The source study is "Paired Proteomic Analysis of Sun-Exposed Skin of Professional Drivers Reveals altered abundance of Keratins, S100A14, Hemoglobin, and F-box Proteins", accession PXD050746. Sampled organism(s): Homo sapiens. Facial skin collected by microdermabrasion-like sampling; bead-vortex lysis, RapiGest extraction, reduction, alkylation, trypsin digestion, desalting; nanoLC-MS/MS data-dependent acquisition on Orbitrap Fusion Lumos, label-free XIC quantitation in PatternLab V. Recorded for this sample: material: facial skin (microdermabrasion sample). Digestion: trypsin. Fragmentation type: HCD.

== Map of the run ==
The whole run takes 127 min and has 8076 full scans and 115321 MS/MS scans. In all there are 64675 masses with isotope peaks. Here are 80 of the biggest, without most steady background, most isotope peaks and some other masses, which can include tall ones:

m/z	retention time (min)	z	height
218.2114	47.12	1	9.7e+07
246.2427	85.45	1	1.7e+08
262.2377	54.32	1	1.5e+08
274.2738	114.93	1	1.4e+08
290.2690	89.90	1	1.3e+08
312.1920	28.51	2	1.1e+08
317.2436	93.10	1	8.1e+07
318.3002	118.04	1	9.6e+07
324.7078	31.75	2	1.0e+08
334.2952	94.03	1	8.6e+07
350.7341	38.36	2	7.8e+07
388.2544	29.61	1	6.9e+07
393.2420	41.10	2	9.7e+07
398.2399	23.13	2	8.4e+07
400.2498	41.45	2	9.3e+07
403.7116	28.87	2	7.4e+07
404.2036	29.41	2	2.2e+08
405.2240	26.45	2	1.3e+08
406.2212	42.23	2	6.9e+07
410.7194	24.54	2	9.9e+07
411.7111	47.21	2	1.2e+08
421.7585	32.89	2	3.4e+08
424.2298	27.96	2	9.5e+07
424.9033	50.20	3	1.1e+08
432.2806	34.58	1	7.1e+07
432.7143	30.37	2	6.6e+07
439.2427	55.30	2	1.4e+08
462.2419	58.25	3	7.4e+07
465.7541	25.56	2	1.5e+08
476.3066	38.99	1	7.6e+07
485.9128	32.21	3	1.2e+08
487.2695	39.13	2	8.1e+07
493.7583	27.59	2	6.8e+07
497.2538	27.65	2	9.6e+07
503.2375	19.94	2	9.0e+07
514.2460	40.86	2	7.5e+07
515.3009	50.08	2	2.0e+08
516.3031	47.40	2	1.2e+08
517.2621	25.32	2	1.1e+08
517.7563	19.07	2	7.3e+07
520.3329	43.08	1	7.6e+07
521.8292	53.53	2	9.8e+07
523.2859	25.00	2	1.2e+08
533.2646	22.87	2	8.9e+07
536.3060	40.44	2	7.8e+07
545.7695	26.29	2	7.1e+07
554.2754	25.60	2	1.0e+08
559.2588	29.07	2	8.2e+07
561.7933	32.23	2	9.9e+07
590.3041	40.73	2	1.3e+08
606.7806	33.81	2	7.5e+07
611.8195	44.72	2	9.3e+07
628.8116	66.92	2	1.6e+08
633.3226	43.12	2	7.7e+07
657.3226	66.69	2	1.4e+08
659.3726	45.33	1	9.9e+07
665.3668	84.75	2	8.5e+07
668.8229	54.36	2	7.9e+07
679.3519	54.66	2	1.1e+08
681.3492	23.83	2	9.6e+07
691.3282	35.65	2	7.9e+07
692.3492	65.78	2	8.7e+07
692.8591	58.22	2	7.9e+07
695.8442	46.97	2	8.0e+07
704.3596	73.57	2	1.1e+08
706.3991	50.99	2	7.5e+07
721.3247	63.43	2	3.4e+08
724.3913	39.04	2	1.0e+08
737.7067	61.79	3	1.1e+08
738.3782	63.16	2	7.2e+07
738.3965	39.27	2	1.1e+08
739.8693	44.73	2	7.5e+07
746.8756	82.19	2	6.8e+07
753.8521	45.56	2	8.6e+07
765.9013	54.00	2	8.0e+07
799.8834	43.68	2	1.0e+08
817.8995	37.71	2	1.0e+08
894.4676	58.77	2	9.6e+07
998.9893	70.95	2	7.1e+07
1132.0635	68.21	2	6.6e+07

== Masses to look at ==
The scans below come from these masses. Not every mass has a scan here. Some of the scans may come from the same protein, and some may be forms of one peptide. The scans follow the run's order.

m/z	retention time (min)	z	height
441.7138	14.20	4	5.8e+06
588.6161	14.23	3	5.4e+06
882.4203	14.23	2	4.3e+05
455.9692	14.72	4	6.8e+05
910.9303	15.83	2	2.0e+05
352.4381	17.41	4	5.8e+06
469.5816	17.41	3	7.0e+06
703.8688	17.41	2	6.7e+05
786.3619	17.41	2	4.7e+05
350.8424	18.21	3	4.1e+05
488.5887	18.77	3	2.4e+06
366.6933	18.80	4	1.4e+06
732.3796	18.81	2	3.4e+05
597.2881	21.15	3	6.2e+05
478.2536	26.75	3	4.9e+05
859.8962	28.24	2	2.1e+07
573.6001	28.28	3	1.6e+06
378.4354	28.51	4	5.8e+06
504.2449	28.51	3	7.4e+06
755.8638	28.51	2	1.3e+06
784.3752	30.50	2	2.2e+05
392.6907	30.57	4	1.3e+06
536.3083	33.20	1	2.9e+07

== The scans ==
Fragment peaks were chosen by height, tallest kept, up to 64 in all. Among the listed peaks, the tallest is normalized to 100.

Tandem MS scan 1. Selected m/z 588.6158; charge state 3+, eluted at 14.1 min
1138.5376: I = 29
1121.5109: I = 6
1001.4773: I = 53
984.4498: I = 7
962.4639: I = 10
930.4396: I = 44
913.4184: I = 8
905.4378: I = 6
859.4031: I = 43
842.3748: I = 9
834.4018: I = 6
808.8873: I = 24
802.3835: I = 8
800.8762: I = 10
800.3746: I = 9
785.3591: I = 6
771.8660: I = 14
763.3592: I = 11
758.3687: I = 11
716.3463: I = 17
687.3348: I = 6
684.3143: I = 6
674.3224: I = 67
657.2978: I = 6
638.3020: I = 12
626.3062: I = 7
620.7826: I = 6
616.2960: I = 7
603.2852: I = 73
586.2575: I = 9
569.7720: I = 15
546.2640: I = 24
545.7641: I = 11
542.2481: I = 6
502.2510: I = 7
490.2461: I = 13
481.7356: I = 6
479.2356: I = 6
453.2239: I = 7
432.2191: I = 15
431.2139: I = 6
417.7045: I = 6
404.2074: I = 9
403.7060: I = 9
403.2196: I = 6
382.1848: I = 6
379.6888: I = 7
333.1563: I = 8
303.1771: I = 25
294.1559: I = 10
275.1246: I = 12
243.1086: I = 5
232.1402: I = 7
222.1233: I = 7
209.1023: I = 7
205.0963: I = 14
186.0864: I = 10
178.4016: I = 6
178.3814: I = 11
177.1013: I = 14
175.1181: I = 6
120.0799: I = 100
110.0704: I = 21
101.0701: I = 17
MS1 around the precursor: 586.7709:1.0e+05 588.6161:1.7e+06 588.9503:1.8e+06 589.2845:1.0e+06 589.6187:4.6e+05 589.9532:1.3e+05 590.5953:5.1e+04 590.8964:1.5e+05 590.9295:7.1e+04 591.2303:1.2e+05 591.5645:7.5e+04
Annotated peaks:
imm. F: 120.0799
y_6: 603.2852
y_7: 674.3224
y_11: 1001.4773
y_10: 930.4396
y_9: 859.4031
y_12: 1138.5376
y_3: 303.1771
y_17(2+): 808.8873
y_5: 546.2640
imm. H: 110.0704
y_15(2+): 716.3463
imm. Q: 101.0701
y_4: 432.2191
y_12(2+): 569.7720
y_16-NH3(2+): 771.8660
b_2: 205.0963
a_2: 177.1013
y_13(2+): 638.3020
int. HH: 275.1246
b_7: 763.3592
b_11(2+): 545.7641
int. GVH: 294.1559
y_17-NH3(2+) iso1: 800.8762
int. GQ: 186.0864
b_10: 962.4639
y_6-NH3: 586.2575
y_9-NH3: 842.3748
y_17-NH3(2+): 800.3746
y_8: 802.3835
y_10-NH3: 913.4184
b_3: 333.1563
y_11-NH3: 984.4498
y_2: 232.1402
b_9(2+): 453.2239
int. HA: 209.1023
b_6: 626.3062
y_1: 175.1181
b_8(2+): 417.7045
y_8-NH3: 785.3591
int. GVHH: 431.2139
y_12-NH3: 1121.5109
b_9: 905.4378
b_8: 834.4018
b_7(2+): 382.1848
b_10(2+): 481.7356
y_7-NH3: 657.2978
int. GQG: 243.1086
Rank 1: FGQGVHHAAGQAGNEAGR, near certain

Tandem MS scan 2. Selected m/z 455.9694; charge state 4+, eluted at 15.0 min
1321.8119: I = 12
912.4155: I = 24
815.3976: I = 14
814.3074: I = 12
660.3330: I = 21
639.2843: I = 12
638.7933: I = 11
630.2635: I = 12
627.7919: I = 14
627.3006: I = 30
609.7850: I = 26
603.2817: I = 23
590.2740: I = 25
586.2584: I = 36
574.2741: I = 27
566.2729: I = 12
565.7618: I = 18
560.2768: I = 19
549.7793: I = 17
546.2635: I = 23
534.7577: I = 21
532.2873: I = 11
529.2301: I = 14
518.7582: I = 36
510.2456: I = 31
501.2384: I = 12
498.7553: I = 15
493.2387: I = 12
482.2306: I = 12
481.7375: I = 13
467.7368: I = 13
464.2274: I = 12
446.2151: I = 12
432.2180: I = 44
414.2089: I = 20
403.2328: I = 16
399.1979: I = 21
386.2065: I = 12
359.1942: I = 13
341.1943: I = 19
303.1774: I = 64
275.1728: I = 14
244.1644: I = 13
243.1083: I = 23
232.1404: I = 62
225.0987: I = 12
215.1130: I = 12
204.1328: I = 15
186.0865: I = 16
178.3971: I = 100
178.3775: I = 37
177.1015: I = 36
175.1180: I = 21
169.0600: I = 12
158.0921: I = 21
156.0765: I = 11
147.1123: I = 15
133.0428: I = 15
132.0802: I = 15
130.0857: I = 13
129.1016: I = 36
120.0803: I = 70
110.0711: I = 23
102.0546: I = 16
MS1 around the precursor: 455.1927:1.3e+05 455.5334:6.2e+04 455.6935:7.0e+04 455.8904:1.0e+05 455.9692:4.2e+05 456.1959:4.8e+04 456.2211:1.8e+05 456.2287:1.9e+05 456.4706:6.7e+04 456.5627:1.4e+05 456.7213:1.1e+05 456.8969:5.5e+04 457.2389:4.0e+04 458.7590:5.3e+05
Against scan 1, the neutral mass is about 57.02 Da heavier. Shared peaks include that scan's y_1, y_2, y_3, y_4 and y_6. Shifted by that mass, divided by the ion's charge: that scan's b_8(2+) to 446.2151, b_9(2+) to 481.7375, b_10(2+) to 510.2456, b_11(2+) to 574.2741.
Annotated peaks:
imm. F: 120.0803
y_3: 303.1774
y_2: 232.1404
y_4: 432.2180
a_1: 177.1015
y_6-NH3: 586.2584
b_10(2+): 510.2456
b_11(2+): 574.2741
b_12(2+): 609.7850
y_10-H2O: 912.4155
int. GQG: 243.1083
b_5: 546.2635
imm. H: 110.0711
y_6: 603.2817
y_1: 175.1180
y_1-NH3: 158.0921
y_4-H2O: 414.2089
b_11-NH3(2+): 565.7618
imm. E: 102.0546
int. GQ: 186.0865
b_5-NH3: 529.2301
b_9(2+): 481.7375
b_8(2+): 446.2151
y_11(2+): 501.2384
y_2-NH3: 215.1130
Rank 1: (cam)-FGQGVHHAAGQAGNEAGR, toss-up; FGQGVH(cam)HAAGQAGNEAGR, long shot; FGQGVHH(cam)AAGQAGNEAGR, long shot

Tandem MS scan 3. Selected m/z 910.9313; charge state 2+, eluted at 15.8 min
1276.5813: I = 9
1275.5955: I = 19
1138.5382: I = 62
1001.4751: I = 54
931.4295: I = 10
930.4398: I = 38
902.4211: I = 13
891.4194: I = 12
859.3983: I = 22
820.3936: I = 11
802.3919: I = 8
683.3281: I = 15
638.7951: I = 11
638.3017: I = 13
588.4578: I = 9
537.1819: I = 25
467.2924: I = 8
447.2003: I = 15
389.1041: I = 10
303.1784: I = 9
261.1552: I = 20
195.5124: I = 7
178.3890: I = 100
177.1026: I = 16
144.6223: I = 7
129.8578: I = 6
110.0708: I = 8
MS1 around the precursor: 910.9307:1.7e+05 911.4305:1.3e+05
Annotated peaks:
y_12: 1138.5382
y_11: 1001.4751
y_10: 930.4398
y_9: 859.3983
b_13: 1275.5955
a_1: 177.1026
b_6: 683.3281
b_4: 447.2003
b_13(2+): 638.3017
parent-NH3(2+): 902.4211
b_8: 891.4194
b_7: 820.3936
y_3: 303.1784
imm. H: 110.0708
y_8: 802.3919
Rank 1: (cam)-FGQGVHHAAGQAGNEAGR, long shot

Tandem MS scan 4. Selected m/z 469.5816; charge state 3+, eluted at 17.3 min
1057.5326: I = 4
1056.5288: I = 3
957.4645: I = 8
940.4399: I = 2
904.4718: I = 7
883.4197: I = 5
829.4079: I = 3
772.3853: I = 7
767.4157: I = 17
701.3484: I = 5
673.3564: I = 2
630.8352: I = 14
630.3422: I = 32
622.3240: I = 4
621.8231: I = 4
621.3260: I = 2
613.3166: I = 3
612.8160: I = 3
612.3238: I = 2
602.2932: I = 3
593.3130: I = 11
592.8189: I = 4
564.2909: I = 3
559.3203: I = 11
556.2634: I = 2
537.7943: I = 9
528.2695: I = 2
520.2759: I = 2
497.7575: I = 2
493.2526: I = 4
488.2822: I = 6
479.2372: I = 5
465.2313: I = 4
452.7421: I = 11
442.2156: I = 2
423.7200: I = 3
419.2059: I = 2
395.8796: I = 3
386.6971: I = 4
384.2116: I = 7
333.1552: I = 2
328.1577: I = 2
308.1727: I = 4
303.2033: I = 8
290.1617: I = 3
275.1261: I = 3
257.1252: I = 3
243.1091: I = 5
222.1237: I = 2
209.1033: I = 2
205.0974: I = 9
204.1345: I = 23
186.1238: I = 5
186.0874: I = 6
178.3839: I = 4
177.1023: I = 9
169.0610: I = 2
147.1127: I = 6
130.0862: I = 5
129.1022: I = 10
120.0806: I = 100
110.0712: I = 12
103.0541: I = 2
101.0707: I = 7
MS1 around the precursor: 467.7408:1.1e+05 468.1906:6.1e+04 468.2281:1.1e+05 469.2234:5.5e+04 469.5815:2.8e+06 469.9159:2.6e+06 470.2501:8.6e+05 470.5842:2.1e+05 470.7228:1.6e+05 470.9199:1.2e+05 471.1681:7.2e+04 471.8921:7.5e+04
Annotated peaks:
imm. F: 120.0806
y_2: 204.1345
y_8: 767.4157
imm. H: 110.0712
y_6: 559.3203
y_9(2+): 452.7421
y_12-NH3(2+): 593.3130
y_1-H2O: 129.1022
y_11(2+): 537.7943
a_2: 177.1023
b_2: 205.0974
y_3: 303.2033
imm. Q: 101.0707
y_9: 904.4718
y_8(2+): 384.2116
y_5: 488.2822
y_1: 147.1127
int. GQ: 186.0874
y_2-H2O: 186.1238
y_1-NH3: 130.0862
int. GQG: 243.1091
y_13-NH3(2+) iso1: 622.3240
y_13-NH3(2+): 621.8231
int. GIH: 308.1727
int. HH: 275.1261
int. AGQ: 257.1252
int. HA: 209.1033
b_3: 333.1552
Rank 1: FGQGIHHAAGQVGK, near certain

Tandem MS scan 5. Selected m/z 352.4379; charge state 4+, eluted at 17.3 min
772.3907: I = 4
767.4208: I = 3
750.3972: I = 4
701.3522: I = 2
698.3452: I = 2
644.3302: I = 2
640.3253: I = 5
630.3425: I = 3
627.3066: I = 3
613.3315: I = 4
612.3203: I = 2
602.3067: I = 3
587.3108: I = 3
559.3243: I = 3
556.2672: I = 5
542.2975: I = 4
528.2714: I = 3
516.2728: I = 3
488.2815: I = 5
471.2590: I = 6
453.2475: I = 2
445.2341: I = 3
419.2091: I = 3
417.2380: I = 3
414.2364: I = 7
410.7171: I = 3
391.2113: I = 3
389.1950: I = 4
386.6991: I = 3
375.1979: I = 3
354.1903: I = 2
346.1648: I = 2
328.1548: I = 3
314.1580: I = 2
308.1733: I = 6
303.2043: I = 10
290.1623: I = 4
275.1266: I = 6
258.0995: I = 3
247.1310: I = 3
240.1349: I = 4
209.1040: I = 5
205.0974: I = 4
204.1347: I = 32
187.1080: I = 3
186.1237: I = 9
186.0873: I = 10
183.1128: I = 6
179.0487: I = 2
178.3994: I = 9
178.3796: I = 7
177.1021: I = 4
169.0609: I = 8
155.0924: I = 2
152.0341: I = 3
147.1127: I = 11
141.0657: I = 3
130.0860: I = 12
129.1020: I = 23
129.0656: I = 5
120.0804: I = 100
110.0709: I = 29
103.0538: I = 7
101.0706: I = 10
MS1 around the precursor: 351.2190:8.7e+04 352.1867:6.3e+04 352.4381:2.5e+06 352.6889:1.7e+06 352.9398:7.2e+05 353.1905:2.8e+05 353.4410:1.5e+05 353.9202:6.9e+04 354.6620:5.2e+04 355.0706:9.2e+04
The same neutral mass as scan 4, at another charge and at about the same time. Shared peaks include that scan's b_2, y_1, y_2, y_3, y_5, y_6 and y_8.
Annotated peaks:
imm. F: 120.0804
y_2: 204.1347
imm. H: 110.0709
y_1-H2O: 129.1020
y_1-NH3: 130.0860
y_1: 147.1127
y_3: 303.2043
int. GQ: 186.0873
imm. Q: 101.0706
y_2-H2O: 186.1237
y_4-NH3: 414.2364
int. HH: 275.1266
y_5-NH3: 471.2590
int. GIH: 308.1733
int. HA: 209.1040
int. AG: 129.0656
y_5: 488.2815
b_6: 640.3253
y_7-NH3: 613.3315
b_7(2+): 389.1950
a_2: 177.1021
b_2: 205.0974
y_6-NH3: 542.2975
y_8-NH3: 750.3972
int. GIHH: 445.2341
y_6: 559.3243
y_13(2+): 630.3425
y_2-NH3: 187.1080
int. HH-CO: 247.1310
b_12(2+): 602.3067
y_8: 767.4208
int. HHA: 346.1648
Rank 1: FGQGIHHAAGQVGK, near certain

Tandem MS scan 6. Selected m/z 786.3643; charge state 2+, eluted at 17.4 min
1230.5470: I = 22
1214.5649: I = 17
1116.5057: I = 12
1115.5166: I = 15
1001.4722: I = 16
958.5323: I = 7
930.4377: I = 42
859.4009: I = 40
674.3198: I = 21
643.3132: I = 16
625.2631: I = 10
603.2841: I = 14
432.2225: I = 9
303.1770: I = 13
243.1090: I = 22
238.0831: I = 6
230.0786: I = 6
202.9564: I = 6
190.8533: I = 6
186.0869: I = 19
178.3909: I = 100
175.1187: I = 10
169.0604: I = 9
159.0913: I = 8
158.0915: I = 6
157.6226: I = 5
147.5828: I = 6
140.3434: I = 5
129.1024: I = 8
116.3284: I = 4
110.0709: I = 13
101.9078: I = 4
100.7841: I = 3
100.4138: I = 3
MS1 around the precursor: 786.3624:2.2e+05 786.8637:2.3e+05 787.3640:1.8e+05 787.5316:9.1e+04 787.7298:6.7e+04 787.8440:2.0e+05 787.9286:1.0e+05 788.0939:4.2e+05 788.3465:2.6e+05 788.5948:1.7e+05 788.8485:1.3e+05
Annotated peaks:
y_10: 930.4377
y_9: 859.4009
b_3: 243.1090
y_13: 1230.5470
y_7: 674.3198
b_2: 186.0869
y_11: 1001.4722
y_12: 1115.5166
y_6: 603.2841
y_3: 303.1770
y_1: 175.1187
b_7-NH3: 625.2631
y_4: 432.2225
b_2-NH3: 169.0604
int. DN: 230.0786
a_2: 158.0915
Rank 1: GQGVDNAAGQAGNEAGR, near certain

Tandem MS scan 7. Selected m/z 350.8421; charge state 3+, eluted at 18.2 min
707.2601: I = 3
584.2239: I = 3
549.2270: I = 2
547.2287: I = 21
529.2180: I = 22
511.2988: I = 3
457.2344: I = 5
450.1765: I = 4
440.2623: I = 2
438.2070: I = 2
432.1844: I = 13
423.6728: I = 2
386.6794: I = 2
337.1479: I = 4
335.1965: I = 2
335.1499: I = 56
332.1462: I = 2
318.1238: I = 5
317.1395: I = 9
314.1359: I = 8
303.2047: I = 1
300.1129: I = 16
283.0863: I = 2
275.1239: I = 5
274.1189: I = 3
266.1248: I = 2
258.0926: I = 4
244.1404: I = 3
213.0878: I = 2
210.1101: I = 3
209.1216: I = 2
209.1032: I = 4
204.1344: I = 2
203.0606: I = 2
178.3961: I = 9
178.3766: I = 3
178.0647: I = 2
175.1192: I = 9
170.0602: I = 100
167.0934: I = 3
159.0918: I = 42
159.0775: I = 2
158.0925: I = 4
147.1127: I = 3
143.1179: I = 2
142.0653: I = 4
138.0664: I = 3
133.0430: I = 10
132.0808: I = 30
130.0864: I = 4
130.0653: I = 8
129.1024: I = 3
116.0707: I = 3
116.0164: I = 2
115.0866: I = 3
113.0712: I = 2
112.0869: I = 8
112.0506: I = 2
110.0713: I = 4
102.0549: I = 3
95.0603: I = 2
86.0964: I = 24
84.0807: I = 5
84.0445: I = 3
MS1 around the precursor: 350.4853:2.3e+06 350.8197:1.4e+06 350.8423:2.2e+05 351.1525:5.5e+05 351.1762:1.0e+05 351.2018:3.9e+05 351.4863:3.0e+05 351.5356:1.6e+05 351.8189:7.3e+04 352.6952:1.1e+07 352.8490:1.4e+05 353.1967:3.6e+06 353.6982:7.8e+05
Annotated peaks: none
Rank 1: unassigned

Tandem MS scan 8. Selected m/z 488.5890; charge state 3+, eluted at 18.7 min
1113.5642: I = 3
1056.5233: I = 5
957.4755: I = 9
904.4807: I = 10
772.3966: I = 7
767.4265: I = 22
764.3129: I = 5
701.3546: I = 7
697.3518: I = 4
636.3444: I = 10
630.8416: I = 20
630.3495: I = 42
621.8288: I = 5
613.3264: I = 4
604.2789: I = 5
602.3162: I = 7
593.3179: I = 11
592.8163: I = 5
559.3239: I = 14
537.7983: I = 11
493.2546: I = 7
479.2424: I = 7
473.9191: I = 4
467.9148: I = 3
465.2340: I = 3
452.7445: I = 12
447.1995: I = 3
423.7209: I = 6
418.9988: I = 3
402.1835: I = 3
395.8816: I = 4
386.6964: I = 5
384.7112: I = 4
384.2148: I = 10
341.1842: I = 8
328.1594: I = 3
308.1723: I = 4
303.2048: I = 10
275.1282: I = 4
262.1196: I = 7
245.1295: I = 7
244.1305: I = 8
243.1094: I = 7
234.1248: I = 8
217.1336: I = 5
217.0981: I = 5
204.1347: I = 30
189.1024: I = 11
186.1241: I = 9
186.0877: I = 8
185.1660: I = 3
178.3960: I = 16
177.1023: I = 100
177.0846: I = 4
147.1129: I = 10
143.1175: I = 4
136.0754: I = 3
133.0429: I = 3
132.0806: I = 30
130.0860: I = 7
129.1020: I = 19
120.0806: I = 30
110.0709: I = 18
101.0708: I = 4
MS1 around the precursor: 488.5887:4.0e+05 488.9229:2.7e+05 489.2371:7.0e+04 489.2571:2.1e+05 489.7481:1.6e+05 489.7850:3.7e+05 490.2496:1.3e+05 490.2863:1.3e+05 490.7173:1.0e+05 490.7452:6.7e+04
Against scan 4, this peptide measures about 57.02 Da heavier. The peaks in common include that scan's y_2, y_3, y_6, y_8, y_8(2+), y_9, y_9(2+) and y_11(2+). Shifted by that mass: that scan's b_2 to 262.1196.
Annotated peaks:
a_1: 177.1023
y_7: 630.3495
y_2: 204.1347
imm. F: 120.0806
y_8: 767.4265
y_1-H2O: 129.1020
imm. H: 110.0709
y_6: 559.3239
y_9(2+): 452.7445
y_11(2+): 537.7983
y_12-NH3(2+): 593.3179
y_3: 303.2048
y_9: 904.4807
y_8(2+): 384.2148
y_1: 147.1129
y_2-H2O: 186.1241
a_2: 234.1248
int. GQ: 186.0877
b_2: 262.1196
int. GQG: 243.1094
y_1-NH3: 130.0860
y_13-NH3(2+): 621.8288
imm. Q: 101.0708
b_6: 697.3518
int. HH: 275.1282
y_7-NH3: 613.3264
int. GIH: 308.1723
b_4: 447.1995
Rank 1: (cam)-FGQGIHHAAGQVGK, likely

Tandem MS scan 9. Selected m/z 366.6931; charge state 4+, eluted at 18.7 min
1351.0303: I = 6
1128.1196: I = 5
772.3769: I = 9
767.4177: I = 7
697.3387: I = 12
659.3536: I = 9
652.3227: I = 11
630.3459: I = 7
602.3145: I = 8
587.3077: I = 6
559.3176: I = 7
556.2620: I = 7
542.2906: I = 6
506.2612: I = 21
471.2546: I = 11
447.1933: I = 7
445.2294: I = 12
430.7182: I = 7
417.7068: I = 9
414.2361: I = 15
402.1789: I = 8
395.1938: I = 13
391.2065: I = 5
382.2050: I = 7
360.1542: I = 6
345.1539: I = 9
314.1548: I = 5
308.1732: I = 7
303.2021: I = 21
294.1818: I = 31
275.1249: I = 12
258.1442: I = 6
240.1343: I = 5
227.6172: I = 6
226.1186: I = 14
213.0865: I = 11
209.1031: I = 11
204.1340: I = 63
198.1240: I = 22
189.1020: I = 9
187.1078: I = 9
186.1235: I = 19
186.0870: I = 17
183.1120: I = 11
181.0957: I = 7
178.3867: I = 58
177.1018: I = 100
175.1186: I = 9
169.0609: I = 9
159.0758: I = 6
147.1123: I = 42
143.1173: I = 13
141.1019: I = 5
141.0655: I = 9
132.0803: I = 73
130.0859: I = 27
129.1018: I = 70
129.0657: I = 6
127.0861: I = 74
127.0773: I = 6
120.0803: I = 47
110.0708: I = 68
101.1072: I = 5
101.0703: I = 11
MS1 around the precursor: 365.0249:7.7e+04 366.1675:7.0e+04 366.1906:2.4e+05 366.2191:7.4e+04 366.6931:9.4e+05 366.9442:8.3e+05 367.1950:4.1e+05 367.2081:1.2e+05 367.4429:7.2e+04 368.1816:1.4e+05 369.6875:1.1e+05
Against scan 4, the neutral mass is about 57.02 Da heavier. Recurring here: that scan's y_1, y_2, y_3, y_6 and y_8.
Annotated peaks:
a_1: 177.1018
y_1-H2O: 129.1018
imm. H: 110.0708
y_2: 204.1340
imm. F: 120.0803
y_1: 147.1123
y_1-NH3: 130.0859
y_3: 303.2021
y_2-H2O: 186.1235
y_4-NH3: 414.2361
b_6: 697.3387
int. GIHH: 445.2294
imm. Q: 101.0703
y_5-NH3: 471.2546
b_7(2+): 417.7068
y_2-NH3: 187.1078
int. GIH: 308.1732
y_6: 559.3176
b_4: 447.1933
y_8: 767.4177
y_6-NH3: 542.2906
imm. K: 101.1072
Rank 1: (cam)-FGQGIHHAAGQVGK, likely

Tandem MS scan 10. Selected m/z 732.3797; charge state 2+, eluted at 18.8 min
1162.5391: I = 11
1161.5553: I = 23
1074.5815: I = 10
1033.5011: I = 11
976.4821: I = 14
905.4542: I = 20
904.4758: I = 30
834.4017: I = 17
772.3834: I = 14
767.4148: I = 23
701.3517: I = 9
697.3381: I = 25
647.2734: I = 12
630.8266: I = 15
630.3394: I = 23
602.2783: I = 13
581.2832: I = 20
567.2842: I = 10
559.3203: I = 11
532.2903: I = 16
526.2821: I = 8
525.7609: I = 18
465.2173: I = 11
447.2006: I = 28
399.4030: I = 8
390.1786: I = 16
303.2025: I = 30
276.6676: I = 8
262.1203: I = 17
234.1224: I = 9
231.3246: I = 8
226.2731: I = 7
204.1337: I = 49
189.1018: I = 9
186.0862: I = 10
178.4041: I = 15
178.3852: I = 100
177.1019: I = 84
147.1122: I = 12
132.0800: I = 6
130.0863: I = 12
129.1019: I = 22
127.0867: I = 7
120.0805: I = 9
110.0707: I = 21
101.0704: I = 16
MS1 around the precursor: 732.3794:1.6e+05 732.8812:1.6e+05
Relative to scan 4, this peptide measures about 57.02 Da heavier. Recurring here: scan 4's y_1, y_2, y_3, y_6, y_8 and y_9. Shifted by that mass: scan 4's b_2 to 262.1203, b_3 to 390.1786.
Annotated peaks:
a_1: 177.1019
y_2: 204.1337
y_3: 303.2025
y_9: 904.4758
b_4: 447.2006
b_6: 697.3381
b_11: 1161.5553
y_13(2+): 630.3394
y_8: 767.4148
y_1-H2O: 129.1019
imm. H: 110.0707
b_11(2+): 581.2832
b_8: 905.4542
b_7: 834.4017
b_2: 262.1203
imm. Q: 101.0704
b_3: 390.1786
b_12(2+): 630.8266
b_9: 976.4821
y_1-NH3: 130.0863
y_1: 147.1122
b_10: 1033.5011
y_6: 559.3203
y_11: 1074.5815
int. GQ: 186.0862
imm. F: 120.0805
a_2: 234.1224
Rank 1: (cam)-FGQGIHHAAGQVGK, very likely

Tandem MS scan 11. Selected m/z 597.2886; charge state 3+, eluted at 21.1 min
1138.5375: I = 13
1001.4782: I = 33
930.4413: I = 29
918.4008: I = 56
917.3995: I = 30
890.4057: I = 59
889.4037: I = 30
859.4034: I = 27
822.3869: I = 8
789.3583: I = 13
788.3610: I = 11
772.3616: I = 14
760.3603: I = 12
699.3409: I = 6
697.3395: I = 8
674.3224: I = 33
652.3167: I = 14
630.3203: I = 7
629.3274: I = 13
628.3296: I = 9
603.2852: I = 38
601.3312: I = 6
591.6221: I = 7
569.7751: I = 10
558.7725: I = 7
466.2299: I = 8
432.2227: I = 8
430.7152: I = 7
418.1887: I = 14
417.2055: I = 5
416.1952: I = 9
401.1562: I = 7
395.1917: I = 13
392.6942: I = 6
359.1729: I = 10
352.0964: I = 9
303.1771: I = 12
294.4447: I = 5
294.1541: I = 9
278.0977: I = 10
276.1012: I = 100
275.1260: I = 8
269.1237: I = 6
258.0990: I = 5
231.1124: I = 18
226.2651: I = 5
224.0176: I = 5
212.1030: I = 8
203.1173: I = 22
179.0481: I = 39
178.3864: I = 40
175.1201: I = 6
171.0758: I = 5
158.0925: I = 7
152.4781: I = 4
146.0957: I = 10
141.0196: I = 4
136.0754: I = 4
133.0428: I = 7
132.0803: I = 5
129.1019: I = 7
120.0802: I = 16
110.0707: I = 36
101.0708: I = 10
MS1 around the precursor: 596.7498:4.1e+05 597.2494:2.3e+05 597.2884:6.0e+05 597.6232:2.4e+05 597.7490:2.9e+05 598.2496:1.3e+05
Compared with scan 1, this peptide measures about 26.02 Da heavier. Shared peaks include that scan's y_4, y_6, y_7, y_9, y_10, y_11, y_12 and y_12(2+). Shifted by that mass, divided by the ion's charge: scan 1's b_2 to 231.1124, b_3 to 359.1729, b_6 to 652.3167, b_7(2+) to 395.1917, b_8(2+) to 430.7152.
Annotated peaks:
y_6: 603.2852
imm. H: 110.0707
y_11: 1001.4782
y_7: 674.3224
y_10: 930.4413
y_9: 859.4034
a_2: 203.1173
b_2: 231.1124
imm. F: 120.0802
b_7-NH3: 772.3616
b_6: 652.3167
b_7(2+): 395.1917
y_12: 1138.5375
y_3: 303.1771
y_12(2+): 569.7751
imm. Q: 101.0708
b_3: 359.1729
a_1: 146.0957
int. GVH: 294.1541
b_4: 416.1952
y_4: 432.2227
int. HH: 275.1260
b_9(2+): 466.2299
b_8(2+): 430.7152
parent-NH3(3+): 591.6221
y_1-NH3: 158.0925
b_11(2+): 558.7725
y_8-H2O(2+): 392.6942
y_1: 175.1201
Rank 1: (+26)-FGQGVHHAAGQAGNEAGR, very likely

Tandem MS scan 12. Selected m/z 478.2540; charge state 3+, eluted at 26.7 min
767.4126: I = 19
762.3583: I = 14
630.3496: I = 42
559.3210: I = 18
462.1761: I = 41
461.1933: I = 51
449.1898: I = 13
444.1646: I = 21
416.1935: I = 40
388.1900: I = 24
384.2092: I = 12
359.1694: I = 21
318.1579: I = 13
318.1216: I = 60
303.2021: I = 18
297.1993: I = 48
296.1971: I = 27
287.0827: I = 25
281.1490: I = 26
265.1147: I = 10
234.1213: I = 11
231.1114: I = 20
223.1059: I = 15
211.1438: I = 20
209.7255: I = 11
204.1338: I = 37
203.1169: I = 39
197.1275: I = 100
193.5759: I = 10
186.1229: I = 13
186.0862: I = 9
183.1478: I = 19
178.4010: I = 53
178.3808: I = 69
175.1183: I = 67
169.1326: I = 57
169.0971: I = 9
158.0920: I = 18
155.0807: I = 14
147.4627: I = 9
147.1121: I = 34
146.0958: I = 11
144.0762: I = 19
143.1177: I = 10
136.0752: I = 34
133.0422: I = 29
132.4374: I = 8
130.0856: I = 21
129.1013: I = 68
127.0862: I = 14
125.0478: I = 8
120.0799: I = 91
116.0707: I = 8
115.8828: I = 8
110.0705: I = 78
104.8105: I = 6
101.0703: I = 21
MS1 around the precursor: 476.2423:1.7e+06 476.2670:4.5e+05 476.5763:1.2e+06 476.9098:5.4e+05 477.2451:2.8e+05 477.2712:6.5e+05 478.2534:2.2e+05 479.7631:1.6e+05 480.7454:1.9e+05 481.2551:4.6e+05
Compared with scan 4, the neutral mass is about 26.02 Da heavier. The peaks in common include scan 4's y_1, y_2, y_3, y_6, y_8 and y_8(2+). Moved by the same mass: that scan's b_2 to 231.1114, b_3 to 359.1694.
Annotated peaks:
imm. F: 120.0799
imm. H: 110.0705
y_1-H2O: 129.1013
y_7: 630.3496
b_4: 416.1935
a_2: 203.1169
y_2: 204.1338
y_1: 147.1121
y_1-NH3: 130.0856
b_3: 359.1694
imm. Q: 101.0703
b_2: 231.1114
y_8: 767.4126
y_3: 303.2021
y_6: 559.3210
y_2-H2O: 186.1229
y_8(2+): 384.2092
a_1: 146.0958
Rank 1: (+26)-FGQGIHHAAGQVGK, very likely

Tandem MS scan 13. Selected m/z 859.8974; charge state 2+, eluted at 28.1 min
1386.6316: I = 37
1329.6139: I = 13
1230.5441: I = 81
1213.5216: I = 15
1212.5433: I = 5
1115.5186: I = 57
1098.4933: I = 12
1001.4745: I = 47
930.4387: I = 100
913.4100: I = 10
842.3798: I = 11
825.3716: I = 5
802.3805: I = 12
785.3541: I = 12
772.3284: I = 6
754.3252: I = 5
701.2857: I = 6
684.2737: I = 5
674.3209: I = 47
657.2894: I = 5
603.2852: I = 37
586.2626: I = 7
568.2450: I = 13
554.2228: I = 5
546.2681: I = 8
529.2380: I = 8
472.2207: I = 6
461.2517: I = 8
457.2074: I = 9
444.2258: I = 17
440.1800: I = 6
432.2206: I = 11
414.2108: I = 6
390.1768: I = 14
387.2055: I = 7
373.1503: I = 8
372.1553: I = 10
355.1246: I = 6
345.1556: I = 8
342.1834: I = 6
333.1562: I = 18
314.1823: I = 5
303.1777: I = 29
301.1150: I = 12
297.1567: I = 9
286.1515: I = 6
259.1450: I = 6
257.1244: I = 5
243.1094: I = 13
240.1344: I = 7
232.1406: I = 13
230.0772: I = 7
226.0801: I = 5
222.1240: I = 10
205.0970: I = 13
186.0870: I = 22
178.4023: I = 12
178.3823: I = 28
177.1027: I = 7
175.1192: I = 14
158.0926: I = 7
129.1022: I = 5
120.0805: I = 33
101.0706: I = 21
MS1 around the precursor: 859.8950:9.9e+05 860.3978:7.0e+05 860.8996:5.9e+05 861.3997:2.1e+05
Compared with scan 6, this peptide measures about 147.07 Da heavier. The peaks in common include scan 6's y_3, y_4, y_6, y_7, y_10, y_11, y_12 and y_13. Shifted by that mass: that scan's b_2 to 333.1562 (b_3 here), b_3 to 390.1768 (b_4 here).
Annotated peaks:
y_10: 930.4387
y_13: 1230.5441
y_12: 1115.5186
y_11: 1001.4745
y_7: 674.3209
y_6: 603.2852
y_15: 1386.6316
imm. F: 120.0805
y_3: 303.1777
int. GQ: 186.0870
imm. Q: 101.0706
b_3: 333.1562
y_13-NH3: 1213.5216
y_1: 175.1192
b_4: 390.1768
b_2: 205.0970
int. GQG: 243.1094
y_14: 1329.6139
y_2: 232.1406
y_8: 802.3805
int. DNA: 301.1150
b_12-H2O: 1098.4933
y_8-NH3: 785.3541
b_9-H2O: 842.3798
y_4: 432.2206
y_10-NH3: 913.4100
y_10-NH3(2+): 457.2074
y_5-NH3: 529.2380
b_4-NH3: 373.1503
y_5: 546.2681
b_6-H2O: 586.2626
y_1-NH3: 158.0926
a_2: 177.1027
int. DN: 230.0772
b_8-NH3: 772.3284
b_5-NH3: 472.2207
y_3-NH3: 286.1515
b_7-NH3: 701.2857
y_4-H2O: 414.2108
y_7-NH3: 657.2894
y_13-H2O: 1212.5433
int. NAA: 257.1244
Rank 1: FGQGVDNAAGQAGNEAGR, near certain

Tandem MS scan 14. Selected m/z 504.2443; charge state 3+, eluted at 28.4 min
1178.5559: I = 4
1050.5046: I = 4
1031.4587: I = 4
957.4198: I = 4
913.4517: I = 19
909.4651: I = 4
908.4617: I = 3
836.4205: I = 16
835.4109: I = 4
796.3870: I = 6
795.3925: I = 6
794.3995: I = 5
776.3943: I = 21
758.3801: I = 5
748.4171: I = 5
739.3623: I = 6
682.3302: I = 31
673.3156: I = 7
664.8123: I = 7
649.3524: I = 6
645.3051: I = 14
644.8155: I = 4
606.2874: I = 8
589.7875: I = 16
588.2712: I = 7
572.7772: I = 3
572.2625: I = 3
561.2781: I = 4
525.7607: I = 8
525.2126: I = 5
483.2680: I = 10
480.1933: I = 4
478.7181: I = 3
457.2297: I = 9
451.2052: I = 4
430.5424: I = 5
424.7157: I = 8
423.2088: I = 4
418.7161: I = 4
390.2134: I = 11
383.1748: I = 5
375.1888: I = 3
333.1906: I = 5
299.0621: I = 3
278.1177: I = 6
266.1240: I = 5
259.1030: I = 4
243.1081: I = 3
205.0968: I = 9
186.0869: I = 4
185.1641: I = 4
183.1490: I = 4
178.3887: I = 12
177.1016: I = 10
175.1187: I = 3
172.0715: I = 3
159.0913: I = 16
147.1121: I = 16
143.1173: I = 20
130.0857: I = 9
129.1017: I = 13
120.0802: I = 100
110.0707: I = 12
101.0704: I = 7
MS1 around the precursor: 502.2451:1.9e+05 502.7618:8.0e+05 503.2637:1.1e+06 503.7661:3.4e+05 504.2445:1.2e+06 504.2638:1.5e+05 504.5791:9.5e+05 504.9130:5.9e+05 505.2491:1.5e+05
Annotated peaks:
imm. F: 120.0802
y_13(2+): 682.3302
y_7: 776.3943
y_8: 913.4517
y_11(2+): 589.7875
imm. W: 159.0913
y_1: 147.1121
y_12-NH3(2+): 645.3051
y_1-H2O: 129.1017
imm. H: 110.0707
y_3: 390.2134
a_2: 177.1016
y_1-NH3: 130.0857
y_8(2+): 457.2297
b_2: 205.0968
y_9(2+): 525.7607
y_5: 606.2874
imm. Q: 101.0704
y_5-H2O: 588.2712
int. GAH: 266.1240
y_2: 333.1906
y_7-H2O: 758.3801
y_9: 1050.5046
y_12-H2O(2+): 644.8155
y_10(2+): 561.2781
int. GQ: 186.0869
int. GQG: 243.1081
Rank 1: FGQGAHHGLSEGWK, near certain

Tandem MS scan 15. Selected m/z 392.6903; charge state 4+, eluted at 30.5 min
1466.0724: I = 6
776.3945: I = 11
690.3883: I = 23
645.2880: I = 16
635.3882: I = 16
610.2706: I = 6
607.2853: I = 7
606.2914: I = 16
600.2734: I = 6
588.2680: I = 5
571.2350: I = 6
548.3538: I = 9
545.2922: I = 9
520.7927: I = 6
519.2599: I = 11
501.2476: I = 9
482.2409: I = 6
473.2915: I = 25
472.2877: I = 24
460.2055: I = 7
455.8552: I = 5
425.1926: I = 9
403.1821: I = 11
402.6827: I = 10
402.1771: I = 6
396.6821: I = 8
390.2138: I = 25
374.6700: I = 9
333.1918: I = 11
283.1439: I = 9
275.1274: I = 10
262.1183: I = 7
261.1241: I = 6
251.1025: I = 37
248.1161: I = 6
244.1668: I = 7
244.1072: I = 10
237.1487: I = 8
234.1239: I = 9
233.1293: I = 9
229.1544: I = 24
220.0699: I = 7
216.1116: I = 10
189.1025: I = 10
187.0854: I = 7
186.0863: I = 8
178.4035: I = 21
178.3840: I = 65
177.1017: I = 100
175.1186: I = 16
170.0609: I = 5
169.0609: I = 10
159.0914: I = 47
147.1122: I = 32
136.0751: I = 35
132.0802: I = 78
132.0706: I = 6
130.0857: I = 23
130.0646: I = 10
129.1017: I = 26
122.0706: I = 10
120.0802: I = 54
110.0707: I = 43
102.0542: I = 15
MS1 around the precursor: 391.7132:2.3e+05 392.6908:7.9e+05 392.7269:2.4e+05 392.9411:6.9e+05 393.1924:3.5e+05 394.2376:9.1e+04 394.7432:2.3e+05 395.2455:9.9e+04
Relative to scan 14, the neutral mass is about 57.02 Da heavier. Recurring here: scan 14's y_1, y_2, y_3, y_5 and y_7. Shifted by that mass: scan 14's b_2 to 262.1183.
Annotated peaks:
a_1: 177.1017
imm. F: 120.0802
imm. W: 159.0914
imm. H: 110.0707
y_1: 147.1122
y_1-H2O: 129.1017
y_3: 390.2138
y_1-NH3: 130.0857
y_5: 606.2914
imm. E: 102.0542
y_7: 776.3945
y_2: 333.1918
int. GAHH: 403.1821
y_4: 519.2599
b_2-H2O: 244.1072
y_4-H2O: 501.2476
b_8(2+): 425.1926
a_2: 234.1239
b_7(2+): 396.6821
b_2: 262.1183
y_5-H2O: 588.2680
Rank 1: (cam)-FGQGAHHGLSEGWK, toss-up

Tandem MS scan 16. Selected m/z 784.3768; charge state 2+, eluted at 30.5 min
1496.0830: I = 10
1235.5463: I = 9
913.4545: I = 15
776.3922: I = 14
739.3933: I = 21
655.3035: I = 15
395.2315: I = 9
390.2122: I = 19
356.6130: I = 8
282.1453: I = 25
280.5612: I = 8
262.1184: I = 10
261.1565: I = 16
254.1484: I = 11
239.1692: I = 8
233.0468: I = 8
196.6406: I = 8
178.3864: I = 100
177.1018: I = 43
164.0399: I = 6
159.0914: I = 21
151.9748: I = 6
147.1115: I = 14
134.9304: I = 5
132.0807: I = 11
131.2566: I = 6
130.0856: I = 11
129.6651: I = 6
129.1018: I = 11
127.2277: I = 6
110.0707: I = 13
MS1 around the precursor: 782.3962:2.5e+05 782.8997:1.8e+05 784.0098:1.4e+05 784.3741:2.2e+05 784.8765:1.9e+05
Annotated peaks:
a_1: 177.1018
imm. W: 159.0914
y_3: 390.2122
y_8: 913.4545
b_6: 655.3035
y_7: 776.3922
y_1: 147.1115
imm. H: 110.0707
y_1-H2O: 129.1018
y_1-NH3: 130.0856
b_2: 262.1184
b_12: 1235.5463
Rank 1: (cam)-FGQGAHHGLSEGWK, long shot

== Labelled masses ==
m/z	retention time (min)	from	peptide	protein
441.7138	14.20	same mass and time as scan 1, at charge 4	FGQGVHHAAGQAGNEAGR	SBSN
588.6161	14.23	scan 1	FGQGVHHAAGQAGNEAGR	SBSN
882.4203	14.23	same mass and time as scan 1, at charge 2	FGQGVHHAAGQAGNEAGR	SBSN
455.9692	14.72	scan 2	(cam)-FGQGVHHAAGQAGNEAGR (uncertain)	SBSN, if the peptide is right
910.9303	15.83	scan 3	(cam)-FGQGVHHAAGQAGNEAGR (only a guess)	SBSN, if the peptide is right
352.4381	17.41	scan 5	FGQGIHHAAGQVGK	SBSN
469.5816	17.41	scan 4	FGQGIHHAAGQVGK	SBSN
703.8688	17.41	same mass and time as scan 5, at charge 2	FGQGIHHAAGQVGK	SBSN
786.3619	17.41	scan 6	GQGVDNAAGQAGNEAGR	SBSN
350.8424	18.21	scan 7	unknown	-
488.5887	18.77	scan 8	(cam)-FGQGIHHAAGQVGK (uncertain)	SBSN, if the peptide is right
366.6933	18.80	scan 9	(cam)-FGQGIHHAAGQVGK (uncertain)	SBSN, if the peptide is right
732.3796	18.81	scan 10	(cam)-FGQGIHHAAGQVGK	SBSN
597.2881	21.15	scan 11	(+26)-FGQGVHHAAGQAGNEAGR	SBSN
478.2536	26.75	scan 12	(+26)-FGQGIHHAAGQVGK	SBSN
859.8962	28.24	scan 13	FGQGVDNAAGQAGNEAGR	SBSN
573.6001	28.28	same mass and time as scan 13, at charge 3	FGQGVDNAAGQAGNEAGR	SBSN
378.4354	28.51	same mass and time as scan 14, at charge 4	FGQGAHHGLSEGWK	SBSN
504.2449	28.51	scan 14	FGQGAHHGLSEGWK	SBSN
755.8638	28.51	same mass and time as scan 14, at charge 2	FGQGAHHGLSEGWK	SBSN
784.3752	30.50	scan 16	(cam)-FGQGAHHGLSEGWK (only a guess)	SBSN, if the peptide is right
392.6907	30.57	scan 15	(cam)-FGQGAHHGLSEGWK (uncertain)	SBSN, if the peptide is right
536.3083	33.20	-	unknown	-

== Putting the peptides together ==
- Scans 1, 4, 5, 6, 10, 11, 12, 13 and 14: 5 peptides of Suprabasin (SBSN, Q6UWP8). These scans cover residues 152-187, 206-219 and 224-237 of its 590 residues. Scans 2, 3, 8, 9, 15 and 16 may belong here too.